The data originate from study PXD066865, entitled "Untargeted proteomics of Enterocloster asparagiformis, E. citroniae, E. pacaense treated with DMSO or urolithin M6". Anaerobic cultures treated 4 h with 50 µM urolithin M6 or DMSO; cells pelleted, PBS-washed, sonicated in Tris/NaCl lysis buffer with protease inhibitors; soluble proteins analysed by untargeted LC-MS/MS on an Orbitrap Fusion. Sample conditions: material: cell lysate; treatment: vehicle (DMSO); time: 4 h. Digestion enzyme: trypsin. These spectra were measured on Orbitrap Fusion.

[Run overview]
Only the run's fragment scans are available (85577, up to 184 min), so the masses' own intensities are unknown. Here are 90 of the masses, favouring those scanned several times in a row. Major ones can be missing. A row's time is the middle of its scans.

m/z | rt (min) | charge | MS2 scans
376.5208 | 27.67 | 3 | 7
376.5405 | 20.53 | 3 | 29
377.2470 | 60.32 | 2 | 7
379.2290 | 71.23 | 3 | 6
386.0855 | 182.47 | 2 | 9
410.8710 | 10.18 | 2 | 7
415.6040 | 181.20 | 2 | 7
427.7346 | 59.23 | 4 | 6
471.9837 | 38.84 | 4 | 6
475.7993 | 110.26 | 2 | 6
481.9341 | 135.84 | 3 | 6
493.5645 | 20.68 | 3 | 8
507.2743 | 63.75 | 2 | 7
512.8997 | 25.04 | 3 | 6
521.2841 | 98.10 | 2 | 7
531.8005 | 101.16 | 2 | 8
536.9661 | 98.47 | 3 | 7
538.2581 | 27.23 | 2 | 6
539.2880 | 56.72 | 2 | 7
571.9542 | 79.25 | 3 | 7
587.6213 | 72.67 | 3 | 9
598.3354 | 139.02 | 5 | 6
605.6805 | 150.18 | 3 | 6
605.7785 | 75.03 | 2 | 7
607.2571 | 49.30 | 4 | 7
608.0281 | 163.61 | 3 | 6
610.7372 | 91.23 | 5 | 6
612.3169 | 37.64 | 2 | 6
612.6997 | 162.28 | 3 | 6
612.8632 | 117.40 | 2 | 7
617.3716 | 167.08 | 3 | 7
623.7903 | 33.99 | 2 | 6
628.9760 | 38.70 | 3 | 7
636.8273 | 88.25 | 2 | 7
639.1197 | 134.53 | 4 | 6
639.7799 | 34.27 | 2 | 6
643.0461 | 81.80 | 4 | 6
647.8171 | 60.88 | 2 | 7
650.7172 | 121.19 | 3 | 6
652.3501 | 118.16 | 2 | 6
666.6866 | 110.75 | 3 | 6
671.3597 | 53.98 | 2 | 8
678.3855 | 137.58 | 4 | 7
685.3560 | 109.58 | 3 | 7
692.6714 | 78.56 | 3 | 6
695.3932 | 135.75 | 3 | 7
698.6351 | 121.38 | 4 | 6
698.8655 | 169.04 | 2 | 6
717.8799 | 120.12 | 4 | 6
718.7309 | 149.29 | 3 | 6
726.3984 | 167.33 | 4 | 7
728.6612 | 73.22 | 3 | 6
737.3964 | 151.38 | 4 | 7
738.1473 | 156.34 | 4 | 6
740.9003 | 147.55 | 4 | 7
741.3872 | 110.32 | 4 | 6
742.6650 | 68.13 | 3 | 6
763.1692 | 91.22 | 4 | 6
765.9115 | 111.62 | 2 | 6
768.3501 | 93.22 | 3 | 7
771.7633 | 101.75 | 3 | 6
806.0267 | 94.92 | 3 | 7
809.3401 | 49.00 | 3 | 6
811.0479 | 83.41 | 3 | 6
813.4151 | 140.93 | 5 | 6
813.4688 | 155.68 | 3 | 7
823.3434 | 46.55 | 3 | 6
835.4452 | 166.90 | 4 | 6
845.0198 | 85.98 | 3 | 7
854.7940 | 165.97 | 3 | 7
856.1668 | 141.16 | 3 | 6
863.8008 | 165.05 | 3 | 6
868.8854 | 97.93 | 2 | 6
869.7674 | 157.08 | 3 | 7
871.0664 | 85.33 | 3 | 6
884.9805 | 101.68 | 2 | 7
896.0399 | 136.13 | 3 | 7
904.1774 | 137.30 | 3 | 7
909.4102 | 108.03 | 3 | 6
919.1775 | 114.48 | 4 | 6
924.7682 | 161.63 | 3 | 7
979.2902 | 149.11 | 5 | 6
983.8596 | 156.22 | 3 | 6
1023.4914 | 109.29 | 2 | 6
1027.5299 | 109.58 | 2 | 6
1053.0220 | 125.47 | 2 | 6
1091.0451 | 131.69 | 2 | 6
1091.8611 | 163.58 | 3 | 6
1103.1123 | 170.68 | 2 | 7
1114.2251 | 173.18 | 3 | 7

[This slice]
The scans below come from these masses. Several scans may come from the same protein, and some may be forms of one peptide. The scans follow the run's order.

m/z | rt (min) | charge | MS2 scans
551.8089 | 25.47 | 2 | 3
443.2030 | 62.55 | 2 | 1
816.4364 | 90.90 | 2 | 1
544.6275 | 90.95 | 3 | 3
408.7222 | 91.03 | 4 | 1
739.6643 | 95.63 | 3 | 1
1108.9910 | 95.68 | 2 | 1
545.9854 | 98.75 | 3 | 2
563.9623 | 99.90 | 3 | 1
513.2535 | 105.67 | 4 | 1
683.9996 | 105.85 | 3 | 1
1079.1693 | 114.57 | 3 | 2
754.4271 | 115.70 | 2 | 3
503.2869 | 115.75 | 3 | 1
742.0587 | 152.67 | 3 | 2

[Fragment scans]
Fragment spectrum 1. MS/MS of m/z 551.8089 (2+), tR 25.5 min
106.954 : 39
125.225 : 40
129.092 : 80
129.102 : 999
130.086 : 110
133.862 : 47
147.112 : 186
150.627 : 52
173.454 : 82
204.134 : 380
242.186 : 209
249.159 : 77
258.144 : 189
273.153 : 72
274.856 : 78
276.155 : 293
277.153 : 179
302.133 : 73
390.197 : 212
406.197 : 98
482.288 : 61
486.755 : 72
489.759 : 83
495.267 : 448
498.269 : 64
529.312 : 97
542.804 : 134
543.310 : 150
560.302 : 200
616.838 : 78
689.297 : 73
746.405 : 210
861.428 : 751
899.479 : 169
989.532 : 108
Proposed sequence: LKDK(cm)GIGEGK, more likely than not, 75%; something unlisted, less likely, 25%
From: V-type ATP synthase beta chain (atpB, A0A3E2VCG1, Enterocloster citroniae), if the peptide is right
Peaks accounted for:
129.102,y1-18
130.086,y1-17
147.112,y1
204.134,y2
242.186,b2
302.133,internal DK(cm)
390.197,y4
486.755,y9-17^2
495.267,y9^2
542.804,precursor-18^2
543.310,b4
560.302,y6
746.405,y7
861.428,y8
899.479,b8
989.532,y9

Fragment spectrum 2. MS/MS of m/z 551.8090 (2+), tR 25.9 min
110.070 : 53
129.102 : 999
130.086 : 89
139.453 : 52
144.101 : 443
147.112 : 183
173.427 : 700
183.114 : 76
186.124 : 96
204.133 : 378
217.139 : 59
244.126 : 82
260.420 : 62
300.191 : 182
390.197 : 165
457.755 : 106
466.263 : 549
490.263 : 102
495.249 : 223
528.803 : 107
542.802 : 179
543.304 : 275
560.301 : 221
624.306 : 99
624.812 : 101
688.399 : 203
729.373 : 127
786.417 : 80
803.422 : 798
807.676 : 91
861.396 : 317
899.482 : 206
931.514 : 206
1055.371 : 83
Proposed sequence: no reliable match

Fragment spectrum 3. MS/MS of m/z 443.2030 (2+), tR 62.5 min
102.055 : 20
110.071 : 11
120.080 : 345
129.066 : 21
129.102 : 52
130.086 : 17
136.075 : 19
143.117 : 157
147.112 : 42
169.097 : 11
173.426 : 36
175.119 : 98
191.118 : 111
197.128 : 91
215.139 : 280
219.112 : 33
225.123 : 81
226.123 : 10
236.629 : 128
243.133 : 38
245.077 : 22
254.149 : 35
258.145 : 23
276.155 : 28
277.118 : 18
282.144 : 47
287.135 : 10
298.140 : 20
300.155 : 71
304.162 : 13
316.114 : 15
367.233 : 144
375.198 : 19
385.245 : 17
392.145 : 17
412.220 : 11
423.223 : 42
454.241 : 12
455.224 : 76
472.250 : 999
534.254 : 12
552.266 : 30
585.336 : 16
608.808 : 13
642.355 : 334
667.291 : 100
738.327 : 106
Proposed sequence: FADEFEK, almost certain, 99%
From: V-type ATP synthase beta chain (atpB, A0A3E2VCG1, Enterocloster citroniae)
Peaks accounted for:
102.055,imm(E)
120.080,imm(F)
129.102,y1-18
130.086,y1-17
147.112,y1
191.118,a2
219.112,b2
258.145,y2-18
276.155,y2
316.114,internal ADE
392.145,internal DEF
423.223,y3
534.254,y4-18
552.266,y4
667.291,y5
738.327,y6
Probably mixed in: EIGIPAER (2+, m/z 442.75): y1 175.119, b2 243.133, b3 300.155, y2 304.162, y3 375.198, y4 472.250, y5 585.336, y6 642.355

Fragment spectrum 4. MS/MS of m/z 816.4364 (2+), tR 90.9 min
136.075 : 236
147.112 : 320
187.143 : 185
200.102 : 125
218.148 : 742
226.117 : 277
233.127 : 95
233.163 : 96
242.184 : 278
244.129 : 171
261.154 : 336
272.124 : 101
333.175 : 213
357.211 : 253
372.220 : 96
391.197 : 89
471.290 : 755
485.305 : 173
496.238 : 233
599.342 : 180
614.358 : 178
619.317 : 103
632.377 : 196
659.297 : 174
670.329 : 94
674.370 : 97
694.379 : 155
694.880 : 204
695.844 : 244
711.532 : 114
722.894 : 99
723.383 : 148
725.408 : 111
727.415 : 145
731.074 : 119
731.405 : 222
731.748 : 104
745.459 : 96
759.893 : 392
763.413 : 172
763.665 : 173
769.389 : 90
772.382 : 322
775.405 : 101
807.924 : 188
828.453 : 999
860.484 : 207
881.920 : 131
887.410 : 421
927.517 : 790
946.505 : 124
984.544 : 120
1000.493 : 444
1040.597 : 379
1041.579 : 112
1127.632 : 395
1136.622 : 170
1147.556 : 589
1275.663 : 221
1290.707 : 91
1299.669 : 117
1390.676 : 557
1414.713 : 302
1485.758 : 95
Proposed sequence: IKDKFLDLYYDAK, almost certain, 99%
From: V-type ATP synthase beta chain (atpB, A0A3E2VCG1, Enterocloster citroniae)
Peaks accounted for:
136.075,imm(Y)
147.112,y1
218.148,y2
242.184,b2
244.129,internal KD
333.175,y3
357.211,b3
372.220,internal KDK
391.197,internal DKF
485.305,b4
496.238,y4
614.358,b5-18
632.377,b5
659.297,y5
695.844,y11^2
745.459,b6
759.893,y12^2
772.382,y6
807.924,precursor-17^2
860.484,b7
887.410,y7
1000.493,y8
1136.622,b9
1147.556,y9
1275.663,y10
1390.676,y11
1414.713,b11
1485.758,b12
Probably mixed in: STGPYSLVTQQPLGGK (2+, m/z 816.93): y3 261.154, y5 471.290, y8 828.453, y9 927.517, y10 1040.597, y11 1127.632, y12 1290.707

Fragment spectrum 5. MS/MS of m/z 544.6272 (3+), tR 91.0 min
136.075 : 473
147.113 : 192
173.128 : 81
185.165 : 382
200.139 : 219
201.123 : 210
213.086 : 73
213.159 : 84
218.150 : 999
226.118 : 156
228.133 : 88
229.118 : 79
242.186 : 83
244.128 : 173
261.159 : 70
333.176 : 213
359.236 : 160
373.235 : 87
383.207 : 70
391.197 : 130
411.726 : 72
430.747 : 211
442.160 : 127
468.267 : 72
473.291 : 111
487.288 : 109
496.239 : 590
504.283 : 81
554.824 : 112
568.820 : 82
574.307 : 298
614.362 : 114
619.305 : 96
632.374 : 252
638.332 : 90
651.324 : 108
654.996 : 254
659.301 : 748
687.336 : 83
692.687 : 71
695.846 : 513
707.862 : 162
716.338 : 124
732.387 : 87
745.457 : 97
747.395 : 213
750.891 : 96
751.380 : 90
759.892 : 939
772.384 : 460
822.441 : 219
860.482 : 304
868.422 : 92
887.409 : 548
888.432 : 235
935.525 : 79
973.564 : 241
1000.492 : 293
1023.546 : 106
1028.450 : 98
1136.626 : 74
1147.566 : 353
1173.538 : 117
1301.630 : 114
Same neutral mass as scan 4, at another charge and at about the same time. The peaks in common include scan 4's y4, y5, y6, y7, y8, y9, y11^2 and y12^2.
Proposed sequence: IKDKFLDLYYDAK, almost certain, 99%
From: V-type ATP synthase beta chain (atpB, A0A3E2VCG1, Enterocloster citroniae)
Peaks accounted for:
136.075,imm(Y)
147.113,y1
200.139,y2-18
201.123,y2-17
218.150,y2
229.118,internal LD
242.186,b2
244.128,internal KD
261.159,internal FL
333.176,y3
373.235,b6^2
391.197,internal DKF
430.747,b7^2
442.160,internal YYD
487.288,b8^2
496.239,y4
504.283,internal DKFL
568.820,b9^2
614.362,b5-18
632.374,b5
638.332,y10^2
659.301,y5
687.336,y11-17^2
695.846,y11^2
707.862,b11^2
745.457,b6
750.891,y12-18^2
751.380,y12-17^2
759.892,y12^2
772.384,y6
860.482,b7
887.409,y7
973.564,b8
1000.492,y8
1136.626,b9
1147.566,y9

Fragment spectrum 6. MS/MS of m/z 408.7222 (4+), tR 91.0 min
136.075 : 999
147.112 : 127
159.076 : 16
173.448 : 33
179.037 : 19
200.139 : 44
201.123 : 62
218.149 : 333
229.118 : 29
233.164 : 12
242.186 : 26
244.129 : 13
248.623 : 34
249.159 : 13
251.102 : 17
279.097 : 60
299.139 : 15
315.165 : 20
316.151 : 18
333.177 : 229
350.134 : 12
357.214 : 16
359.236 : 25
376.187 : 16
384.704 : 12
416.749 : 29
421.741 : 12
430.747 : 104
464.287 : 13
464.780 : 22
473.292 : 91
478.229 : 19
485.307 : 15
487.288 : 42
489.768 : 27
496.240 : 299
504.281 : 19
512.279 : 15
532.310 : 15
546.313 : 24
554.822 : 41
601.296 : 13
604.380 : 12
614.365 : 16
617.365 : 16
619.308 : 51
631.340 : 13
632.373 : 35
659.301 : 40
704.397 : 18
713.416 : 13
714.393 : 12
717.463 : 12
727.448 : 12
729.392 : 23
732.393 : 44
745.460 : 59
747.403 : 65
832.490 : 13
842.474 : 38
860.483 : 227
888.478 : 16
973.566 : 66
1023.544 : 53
The same neutral mass as scan 5, in a different charge state and at about the same time. Shared peaks include scan 5's b7^2, b8, b8^2, y1, y2, y3, y4 and y5.
Proposed sequence: IKDKFLDLYYDAK, almost certain, 99%
From: V-type ATP synthase beta chain (atpB, A0A3E2VCG1, Enterocloster citroniae)
Peaks accounted for:
136.075,imm(Y)
147.112,y1
200.139,y2-18
201.123,y2-17
218.149,y2
229.118,internal LD
242.186,b2
244.129,internal KD
248.623,y4^2
249.159,b6^3
251.102,internal YD-28
279.097,internal YD
315.165,y3-18
316.151,y3-17
333.177,y3
350.134,internal YDA
357.214,b3
376.187,internal FLD
421.741,b7-18^2
430.747,b7^2
478.229,y4-18
485.307,b4
487.288,b8^2
496.240,y4
504.281,internal DKFL
604.380,a5
614.365,b5-18
632.373,b5
659.301,y5
717.463,a6
727.448,b6-18
745.460,b6
832.490,a7
842.474,b7-18
860.483,b7
973.566,b8

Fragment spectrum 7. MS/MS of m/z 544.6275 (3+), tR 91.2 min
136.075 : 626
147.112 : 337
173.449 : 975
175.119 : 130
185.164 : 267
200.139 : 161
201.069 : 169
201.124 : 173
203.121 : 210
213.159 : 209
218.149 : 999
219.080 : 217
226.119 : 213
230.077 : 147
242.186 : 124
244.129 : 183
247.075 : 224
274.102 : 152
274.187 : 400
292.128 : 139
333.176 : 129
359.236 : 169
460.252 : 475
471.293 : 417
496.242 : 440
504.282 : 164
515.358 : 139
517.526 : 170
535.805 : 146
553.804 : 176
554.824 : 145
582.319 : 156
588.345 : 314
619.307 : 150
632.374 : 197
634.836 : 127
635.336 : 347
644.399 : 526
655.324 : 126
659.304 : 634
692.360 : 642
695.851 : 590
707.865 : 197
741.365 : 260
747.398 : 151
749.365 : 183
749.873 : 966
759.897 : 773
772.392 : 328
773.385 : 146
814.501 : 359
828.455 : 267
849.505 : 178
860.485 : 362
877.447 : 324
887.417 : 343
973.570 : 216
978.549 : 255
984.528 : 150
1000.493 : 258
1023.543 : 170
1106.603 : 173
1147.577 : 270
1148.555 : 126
The same precursor as scan 5 and at about the same time. The peaks in common include that scan's y4, y5, y6, y7, y8, y9, y11^2 and y12^2.
Proposed sequence: IKDKFLDLYYDAK, almost certain, 99%
From: V-type ATP synthase beta chain (atpB, A0A3E2VCG1, Enterocloster citroniae)
Peaks accounted for:
136.075,imm(Y)
147.112,y1
200.139,y2-18
201.124,y2-17
218.149,y2
242.186,b2
333.176,y3
496.242,y4
504.282,internal DKFL
632.374,b5
659.304,y5
695.851,y11^2
707.865,b11^2
759.897,y12^2
772.392,y6
860.485,b7
887.417,y7
973.570,b8
1000.493,y8
1147.577,y9

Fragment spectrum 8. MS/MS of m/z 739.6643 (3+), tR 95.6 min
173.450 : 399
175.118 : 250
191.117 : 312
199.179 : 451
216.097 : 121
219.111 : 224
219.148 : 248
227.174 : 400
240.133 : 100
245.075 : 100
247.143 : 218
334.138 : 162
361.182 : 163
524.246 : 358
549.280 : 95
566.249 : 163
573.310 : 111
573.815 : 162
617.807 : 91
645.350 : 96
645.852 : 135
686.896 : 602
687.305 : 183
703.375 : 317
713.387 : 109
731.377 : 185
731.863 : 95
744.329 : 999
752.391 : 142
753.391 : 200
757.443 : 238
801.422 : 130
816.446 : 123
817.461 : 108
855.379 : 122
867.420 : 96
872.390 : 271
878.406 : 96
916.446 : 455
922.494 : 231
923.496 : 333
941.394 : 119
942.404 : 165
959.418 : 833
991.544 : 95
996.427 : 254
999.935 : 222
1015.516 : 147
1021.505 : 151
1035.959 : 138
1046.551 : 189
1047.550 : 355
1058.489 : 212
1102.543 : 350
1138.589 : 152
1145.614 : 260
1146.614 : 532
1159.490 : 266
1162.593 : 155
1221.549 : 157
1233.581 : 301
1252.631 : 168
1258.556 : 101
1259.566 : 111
Proposed sequence: FADEFEKEYVSQGYYADR, almost certain, 99%
From: V-type ATP synthase beta chain (atpB, A0A3E2VCG1, Enterocloster citroniae)
Peaks accounted for:
175.118,y1
191.117,a2
219.111,b2
334.138,b3
361.182,y3
524.246,y4
687.305,y5
744.329,y6
872.390,y7
959.418,y8
996.427,b8
999.935,y16^2
1058.489,y9
1159.490,b9
1221.549,y10
1258.556,b10
1259.566,b10 isotope

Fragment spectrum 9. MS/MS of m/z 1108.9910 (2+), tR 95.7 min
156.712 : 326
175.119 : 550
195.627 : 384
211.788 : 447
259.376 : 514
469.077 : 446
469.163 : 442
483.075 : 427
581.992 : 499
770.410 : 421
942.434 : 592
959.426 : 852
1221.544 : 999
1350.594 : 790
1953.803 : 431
The same neutral mass as scan 8, at another charge and at about the same time. Recurring here: that scan's y1, y8 and y10.
Proposed sequence: FADEFEKEYVSQGYYADR, highly likely, 90%
From: V-type ATP synthase beta chain (atpB, A0A3E2VCG1, Enterocloster citroniae)
Peaks accounted for:
175.119,y1
942.434,y15^2
959.426,y8
1221.544,y10
1350.594,y11

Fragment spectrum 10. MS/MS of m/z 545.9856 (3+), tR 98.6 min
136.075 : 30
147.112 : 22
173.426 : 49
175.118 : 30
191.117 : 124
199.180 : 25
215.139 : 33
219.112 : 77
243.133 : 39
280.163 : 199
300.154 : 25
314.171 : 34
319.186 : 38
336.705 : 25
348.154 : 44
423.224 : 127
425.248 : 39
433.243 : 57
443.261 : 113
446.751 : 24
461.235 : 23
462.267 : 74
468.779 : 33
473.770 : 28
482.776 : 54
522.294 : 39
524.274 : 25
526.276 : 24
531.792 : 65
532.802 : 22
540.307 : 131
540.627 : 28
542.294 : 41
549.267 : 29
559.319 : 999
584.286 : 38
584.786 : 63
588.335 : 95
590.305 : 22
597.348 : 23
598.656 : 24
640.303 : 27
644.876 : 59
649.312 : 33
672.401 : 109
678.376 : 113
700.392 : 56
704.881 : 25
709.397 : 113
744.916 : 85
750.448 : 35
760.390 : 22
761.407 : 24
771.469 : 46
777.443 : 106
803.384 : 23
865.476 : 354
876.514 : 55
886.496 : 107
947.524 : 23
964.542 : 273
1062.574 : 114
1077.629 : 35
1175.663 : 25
Proposed sequence: KNVTPPIDVLPSLSR, almost certain, 99%
From: V-type ATP synthase beta chain (atpB, A0A3E2VCG1, Enterocloster citroniae)
Peaks accounted for:
175.118,y1
280.163,y5^2
319.186,b6^2
336.705,y6^2
423.224,internal PPID
425.248,b4-18
433.243,b8^2
443.261,b4
462.267,y4
473.770,b9-18^2
482.776,b9^2
522.294,internal PPIDV
542.294,y5-17
559.319,y5
597.348,y11^2
672.401,y6
750.448,b7
771.469,y7
865.476,b8
886.496,y8
947.524,b9-17
964.542,b9
1077.629,b10

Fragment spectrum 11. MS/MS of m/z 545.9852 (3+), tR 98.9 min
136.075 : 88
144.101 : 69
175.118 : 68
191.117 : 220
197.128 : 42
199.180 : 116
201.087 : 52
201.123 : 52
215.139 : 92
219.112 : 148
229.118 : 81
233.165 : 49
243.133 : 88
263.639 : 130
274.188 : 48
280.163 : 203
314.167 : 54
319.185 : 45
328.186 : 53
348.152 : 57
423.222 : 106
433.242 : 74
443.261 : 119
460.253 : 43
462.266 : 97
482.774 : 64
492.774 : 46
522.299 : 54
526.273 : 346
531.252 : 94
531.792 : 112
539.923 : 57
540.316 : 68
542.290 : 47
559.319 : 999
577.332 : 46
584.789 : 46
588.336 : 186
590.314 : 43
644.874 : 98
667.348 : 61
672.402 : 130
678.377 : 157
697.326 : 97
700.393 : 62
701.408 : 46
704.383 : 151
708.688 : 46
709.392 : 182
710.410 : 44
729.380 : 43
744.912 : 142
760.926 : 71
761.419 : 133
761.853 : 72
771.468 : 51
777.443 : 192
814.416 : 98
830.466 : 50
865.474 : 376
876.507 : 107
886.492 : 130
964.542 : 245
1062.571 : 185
Same precursor as scan 10 and at about the same time. Shared peaks include scan 10's b9^2, y1, y4, y5, y5^2, y6, y7 and y8.
Proposed sequence: KNVTPPIDVLPSLSR, almost certain, 99%
From: V-type ATP synthase beta chain (atpB, A0A3E2VCG1, Enterocloster citroniae)
Peaks accounted for:
175.118,y1
201.123,internal VT
229.118,internal ID
280.163,y5^2
319.185,b6^2
328.186,y6-17^2
423.222,internal PPID
433.242,b8^2
443.261,b4
462.266,y4
482.774,b9^2
522.299,b5-18
540.316,b5
542.290,y5-17
559.319,y5
588.336,y11-18^2
672.402,y6
771.468,y7
865.474,b8
886.492,y8
964.542,b9

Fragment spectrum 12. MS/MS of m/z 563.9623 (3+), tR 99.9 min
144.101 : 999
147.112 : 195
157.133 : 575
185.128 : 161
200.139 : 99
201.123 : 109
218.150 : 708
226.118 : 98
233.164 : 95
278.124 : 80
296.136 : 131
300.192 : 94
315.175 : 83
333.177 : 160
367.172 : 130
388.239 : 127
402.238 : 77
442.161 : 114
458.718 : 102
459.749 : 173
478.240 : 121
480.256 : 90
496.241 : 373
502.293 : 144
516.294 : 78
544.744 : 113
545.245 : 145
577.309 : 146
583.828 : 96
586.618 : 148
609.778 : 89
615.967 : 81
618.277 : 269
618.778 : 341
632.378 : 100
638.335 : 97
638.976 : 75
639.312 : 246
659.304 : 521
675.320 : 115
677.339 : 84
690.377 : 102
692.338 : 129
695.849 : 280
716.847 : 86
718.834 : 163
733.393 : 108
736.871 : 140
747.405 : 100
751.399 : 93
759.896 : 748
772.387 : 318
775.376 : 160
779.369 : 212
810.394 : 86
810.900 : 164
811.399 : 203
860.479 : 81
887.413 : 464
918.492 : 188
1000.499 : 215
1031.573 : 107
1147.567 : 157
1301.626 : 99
Compared with scan 7, the neutral mass is about 58.00 Da heavier. Recurring here: scan 7's y3, y4, y5, y6, y7, y8, y9 and y11^2. Shifted by that mass, divided by the ion's charge: scan 7's b2 to 300.192, b5 to 690.377, b7 to 918.492, b8 to 1031.573, b11^2 to 736.871.
Proposed sequence: IK(cm)DKFLDLYYDAK, about even, 55%; something unlisted, about even, 45%
From: V-type ATP synthase beta chain (atpB, A0A3E2VCG1, Enterocloster citroniae), if the peptide is right
Peaks accounted for:
147.112,y1
200.139,y2-18
201.123,y2-17
218.150,y2
300.192,b2
333.177,y3
402.238,b6^2
442.161,internal YYD
459.749,b7^2
496.241,y4
516.294,b8^2
638.335,y10^2
659.304,y5
690.377,b5
695.849,y11^2
736.871,b11^2
772.387,y6
887.413,y7
918.492,b7
1000.499,y8
1031.573,b8
1147.567,y9

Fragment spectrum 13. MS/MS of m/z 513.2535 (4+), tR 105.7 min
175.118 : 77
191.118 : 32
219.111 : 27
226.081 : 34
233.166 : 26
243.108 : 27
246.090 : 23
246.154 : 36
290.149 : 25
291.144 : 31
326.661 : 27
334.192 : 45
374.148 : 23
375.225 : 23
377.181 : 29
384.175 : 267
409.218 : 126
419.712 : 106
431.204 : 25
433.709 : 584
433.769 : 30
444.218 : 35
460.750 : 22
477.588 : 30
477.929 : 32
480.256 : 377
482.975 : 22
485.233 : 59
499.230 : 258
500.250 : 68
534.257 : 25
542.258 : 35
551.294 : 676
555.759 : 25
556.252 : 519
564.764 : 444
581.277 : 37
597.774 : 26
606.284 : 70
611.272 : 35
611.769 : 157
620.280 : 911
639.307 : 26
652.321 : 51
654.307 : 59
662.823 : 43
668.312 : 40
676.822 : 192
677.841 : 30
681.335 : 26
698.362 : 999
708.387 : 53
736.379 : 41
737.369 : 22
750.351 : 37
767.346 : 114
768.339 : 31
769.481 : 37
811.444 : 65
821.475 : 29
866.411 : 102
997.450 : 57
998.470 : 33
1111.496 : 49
Proposed sequence: TRADHADVMNQLFAAYAR, almost certain, 99%
From: V-type ATP synthase beta chain (atpB, A0A3E2VCG1, Enterocloster citroniae)
Peaks accounted for:
175.118,y1
191.118,internal FA-28
219.111,internal FA
243.108,internal NQ
246.090,internal MN
246.154,y2
290.149,internal FAA
291.144,b5^2
326.661,b6^2
374.148,internal MNQ
377.181,internal AAYA
384.175,b7^2
409.218,y3
431.204,y15^4
433.709,b8^2
444.218,b4
480.256,y4
499.230,b9^2
551.294,y5
556.252,b10^2
581.277,b5
611.272,b11-18^2
611.769,b11-17^2
620.280,b11^2
652.321,b6
668.312,b12-17^2
676.822,b12^2
681.335,y6-17
698.362,y6
750.351,b13^2
767.346,b7
811.444,y7
866.411,b8
997.450,b9
1111.496,b10

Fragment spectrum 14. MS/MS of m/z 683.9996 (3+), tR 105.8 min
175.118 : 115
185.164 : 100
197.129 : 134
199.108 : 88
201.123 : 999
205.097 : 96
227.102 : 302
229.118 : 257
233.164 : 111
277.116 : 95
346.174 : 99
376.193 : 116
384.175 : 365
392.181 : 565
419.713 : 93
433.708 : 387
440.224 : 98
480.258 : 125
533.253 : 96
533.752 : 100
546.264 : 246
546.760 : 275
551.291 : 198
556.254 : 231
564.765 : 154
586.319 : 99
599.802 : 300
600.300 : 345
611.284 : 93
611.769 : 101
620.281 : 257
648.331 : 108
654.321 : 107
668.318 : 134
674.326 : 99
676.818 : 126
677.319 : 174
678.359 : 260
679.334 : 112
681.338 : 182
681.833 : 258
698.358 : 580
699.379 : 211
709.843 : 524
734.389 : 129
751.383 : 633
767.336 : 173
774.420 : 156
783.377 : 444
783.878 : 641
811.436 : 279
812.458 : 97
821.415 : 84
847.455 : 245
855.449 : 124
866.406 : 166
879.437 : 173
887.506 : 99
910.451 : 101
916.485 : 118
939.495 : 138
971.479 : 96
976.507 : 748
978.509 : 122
The same neutral mass as scan 13, at another charge and at about the same time. Shared peaks include scan 13's b10^2, b11^2, b12^2, y1, y4, y5, y6 and y7.
Proposed sequence: TRADHADVMNQLFAAYAR, highly likely, 90%
From: V-type ATP synthase beta chain (atpB, A0A3E2VCG1, Enterocloster citroniae)
Peaks accounted for:
175.118,y1
384.175,b7^2
433.708,b8^2
480.258,y4
551.291,y5
556.254,b10^2
611.284,b11-18^2
611.769,b11-17^2
620.281,b11^2
668.318,b12-17^2
676.818,b12^2
677.319,b12^2 isotope
681.338,y6-17
698.358,y6
767.336,b7
811.436,y7
866.406,b8
939.495,y8

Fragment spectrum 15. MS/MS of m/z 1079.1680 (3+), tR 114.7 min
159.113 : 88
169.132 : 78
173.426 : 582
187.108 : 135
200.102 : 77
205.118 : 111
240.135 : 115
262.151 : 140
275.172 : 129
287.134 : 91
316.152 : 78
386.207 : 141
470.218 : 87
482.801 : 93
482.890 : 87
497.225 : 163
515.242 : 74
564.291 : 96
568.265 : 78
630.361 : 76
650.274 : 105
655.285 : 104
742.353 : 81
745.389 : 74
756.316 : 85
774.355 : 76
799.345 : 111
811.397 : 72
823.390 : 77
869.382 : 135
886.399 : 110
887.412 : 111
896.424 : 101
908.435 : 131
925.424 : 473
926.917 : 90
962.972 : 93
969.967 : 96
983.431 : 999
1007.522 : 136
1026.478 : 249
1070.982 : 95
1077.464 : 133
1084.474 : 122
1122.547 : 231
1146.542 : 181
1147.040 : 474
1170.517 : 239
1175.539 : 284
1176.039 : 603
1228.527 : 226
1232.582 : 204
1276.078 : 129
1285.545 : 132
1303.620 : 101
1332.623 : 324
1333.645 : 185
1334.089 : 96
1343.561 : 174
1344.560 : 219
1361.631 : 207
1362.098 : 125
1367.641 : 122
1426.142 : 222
Proposed sequence: no reliable match

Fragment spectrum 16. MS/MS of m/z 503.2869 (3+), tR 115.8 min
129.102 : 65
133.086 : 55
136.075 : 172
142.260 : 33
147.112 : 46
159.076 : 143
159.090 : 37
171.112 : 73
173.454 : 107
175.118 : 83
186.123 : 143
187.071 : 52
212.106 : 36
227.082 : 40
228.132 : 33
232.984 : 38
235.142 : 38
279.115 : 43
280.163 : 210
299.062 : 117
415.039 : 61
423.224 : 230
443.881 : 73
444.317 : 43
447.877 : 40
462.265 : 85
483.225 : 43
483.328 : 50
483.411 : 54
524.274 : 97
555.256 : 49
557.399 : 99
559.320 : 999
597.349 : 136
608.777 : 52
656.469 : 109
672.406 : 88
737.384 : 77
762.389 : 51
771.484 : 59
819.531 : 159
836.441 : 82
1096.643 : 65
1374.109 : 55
Relative to scan 11, the neutral mass is about 128.09 Da lighter. The peaks in common include scan 11's y1, y4, y5, y5^2, y6 and y7. Shifted by that mass: scan 11's b8 to 737.384 (b7 here), b9 to 836.441 (b8 here).
Proposed sequence: NVTPPIDVLPSLSR, almost certain, 99%
From: V-type ATP synthase beta chain (atpB, A0A3E2VCG1, Enterocloster citroniae)
Peaks accounted for:
175.118,y1
186.123,a2
280.163,y5^2
423.224,internal PPID
462.265,y4
559.320,y5
597.349,y11^2
672.406,y6
737.384,b7
771.484,y7
836.441,b8
1096.643,y10

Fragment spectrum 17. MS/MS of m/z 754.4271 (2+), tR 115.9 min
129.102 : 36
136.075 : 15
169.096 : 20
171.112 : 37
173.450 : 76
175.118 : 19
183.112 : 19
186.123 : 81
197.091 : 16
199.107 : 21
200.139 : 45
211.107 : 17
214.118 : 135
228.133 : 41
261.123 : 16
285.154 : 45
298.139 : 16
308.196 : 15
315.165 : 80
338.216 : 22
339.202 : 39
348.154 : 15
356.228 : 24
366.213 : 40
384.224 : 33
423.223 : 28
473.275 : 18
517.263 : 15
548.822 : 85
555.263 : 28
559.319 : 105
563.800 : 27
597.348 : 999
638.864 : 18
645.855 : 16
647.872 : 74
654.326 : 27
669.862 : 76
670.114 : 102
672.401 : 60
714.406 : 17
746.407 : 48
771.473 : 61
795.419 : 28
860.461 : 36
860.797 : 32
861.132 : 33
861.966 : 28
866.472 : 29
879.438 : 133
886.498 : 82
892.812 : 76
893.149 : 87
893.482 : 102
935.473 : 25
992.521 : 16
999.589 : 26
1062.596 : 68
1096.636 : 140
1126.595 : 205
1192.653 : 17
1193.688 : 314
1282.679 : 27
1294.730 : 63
The same neutral mass as scan 16, at another charge and at about the same time. Recurring here: scan 16's y1, y5, y6, y7, y10 and y11^2.
Proposed sequence: NVTPPIDVLPSLSR, almost certain, 99%
From: V-type ATP synthase beta chain (atpB, A0A3E2VCG1, Enterocloster citroniae)
Peaks accounted for:
171.112,internal TP-28
175.118,y1
186.123,a2
197.091,b2-17
199.107,internal TP
214.118,b2
298.139,b3-17
308.196,internal PPI
315.165,b3
423.223,internal PPID
548.822,y10^2
559.319,y5
597.348,y11^2
638.864,y12-18^2
647.872,y12^2
672.401,y6
771.473,y7
886.498,y8
999.589,y9
1096.636,y10
1193.688,y11
1294.730,y12

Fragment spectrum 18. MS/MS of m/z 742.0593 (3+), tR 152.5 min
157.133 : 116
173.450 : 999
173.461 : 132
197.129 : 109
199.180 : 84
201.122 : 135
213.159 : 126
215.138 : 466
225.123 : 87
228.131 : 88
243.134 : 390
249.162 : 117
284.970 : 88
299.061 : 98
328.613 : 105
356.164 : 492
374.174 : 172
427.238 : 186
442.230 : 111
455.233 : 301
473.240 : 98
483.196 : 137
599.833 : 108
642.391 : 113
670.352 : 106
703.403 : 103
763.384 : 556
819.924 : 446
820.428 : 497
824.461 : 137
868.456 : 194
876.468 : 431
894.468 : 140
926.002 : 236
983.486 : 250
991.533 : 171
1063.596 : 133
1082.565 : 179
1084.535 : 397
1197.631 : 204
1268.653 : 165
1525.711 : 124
Proposed sequence: ELMVILGEAALTDMDKLYAK, almost certain, 99%
From: V-type ATP synthase beta chain (atpB, A0A3E2VCG1, Enterocloster citroniae)
Peaks accounted for:
201.122,y2-17
213.159,internal VI
215.138,a2
225.123,b2-18
243.134,b2
356.164,b3-18
374.174,b3
455.233,b4-18
473.240,b4
670.352,y12^2
763.384,y14^2
819.924,y15^2
820.428,y15^2 isotope
868.456,y7
876.468,y16^2
926.002,y17^2
983.486,y8
1084.535,y9
1197.631,y10
1268.653,y11

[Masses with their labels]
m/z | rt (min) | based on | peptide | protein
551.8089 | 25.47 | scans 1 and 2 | LKDK(cm)GIGEGK (uncertain) | atpB, if the peptide is right
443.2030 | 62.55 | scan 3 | FADEFEK | atpB
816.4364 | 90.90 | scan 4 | IKDKFLDLYYDAK | atpB
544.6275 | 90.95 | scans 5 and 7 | IKDKFLDLYYDAK | atpB
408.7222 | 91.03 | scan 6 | IKDKFLDLYYDAK | atpB
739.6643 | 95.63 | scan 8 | FADEFEKEYVSQGYYADR | atpB
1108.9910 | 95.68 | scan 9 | FADEFEKEYVSQGYYADR | atpB
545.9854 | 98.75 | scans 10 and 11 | KNVTPPIDVLPSLSR | atpB
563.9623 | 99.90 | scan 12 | IK(cm)DKFLDLYYDAK (uncertain) | atpB, if the peptide is right
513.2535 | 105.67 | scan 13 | TRADHADVMNQLFAAYAR | atpB
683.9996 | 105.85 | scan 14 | TRADHADVMNQLFAAYAR | atpB
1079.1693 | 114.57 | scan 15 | unlabelled | -
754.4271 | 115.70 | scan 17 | NVTPPIDVLPSLSR | atpB
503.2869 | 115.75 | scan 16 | NVTPPIDVLPSLSR | atpB
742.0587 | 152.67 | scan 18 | ELMVILGEAALTDMDKLYAK | atpB

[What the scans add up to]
- Scans 3, 4, 5, 6, 7, 8, 9, 10, 11, 13, 14, 16, 17 and 18: 7 peptides of V-type ATP synthase beta chain (atpB, A0A3E2VCG1, Enterocloster citroniae). These scans cover residues 336-350, 361-378, 384-421 and 445-457 of its 457 residues. Scans 1 and 12 may belong here too.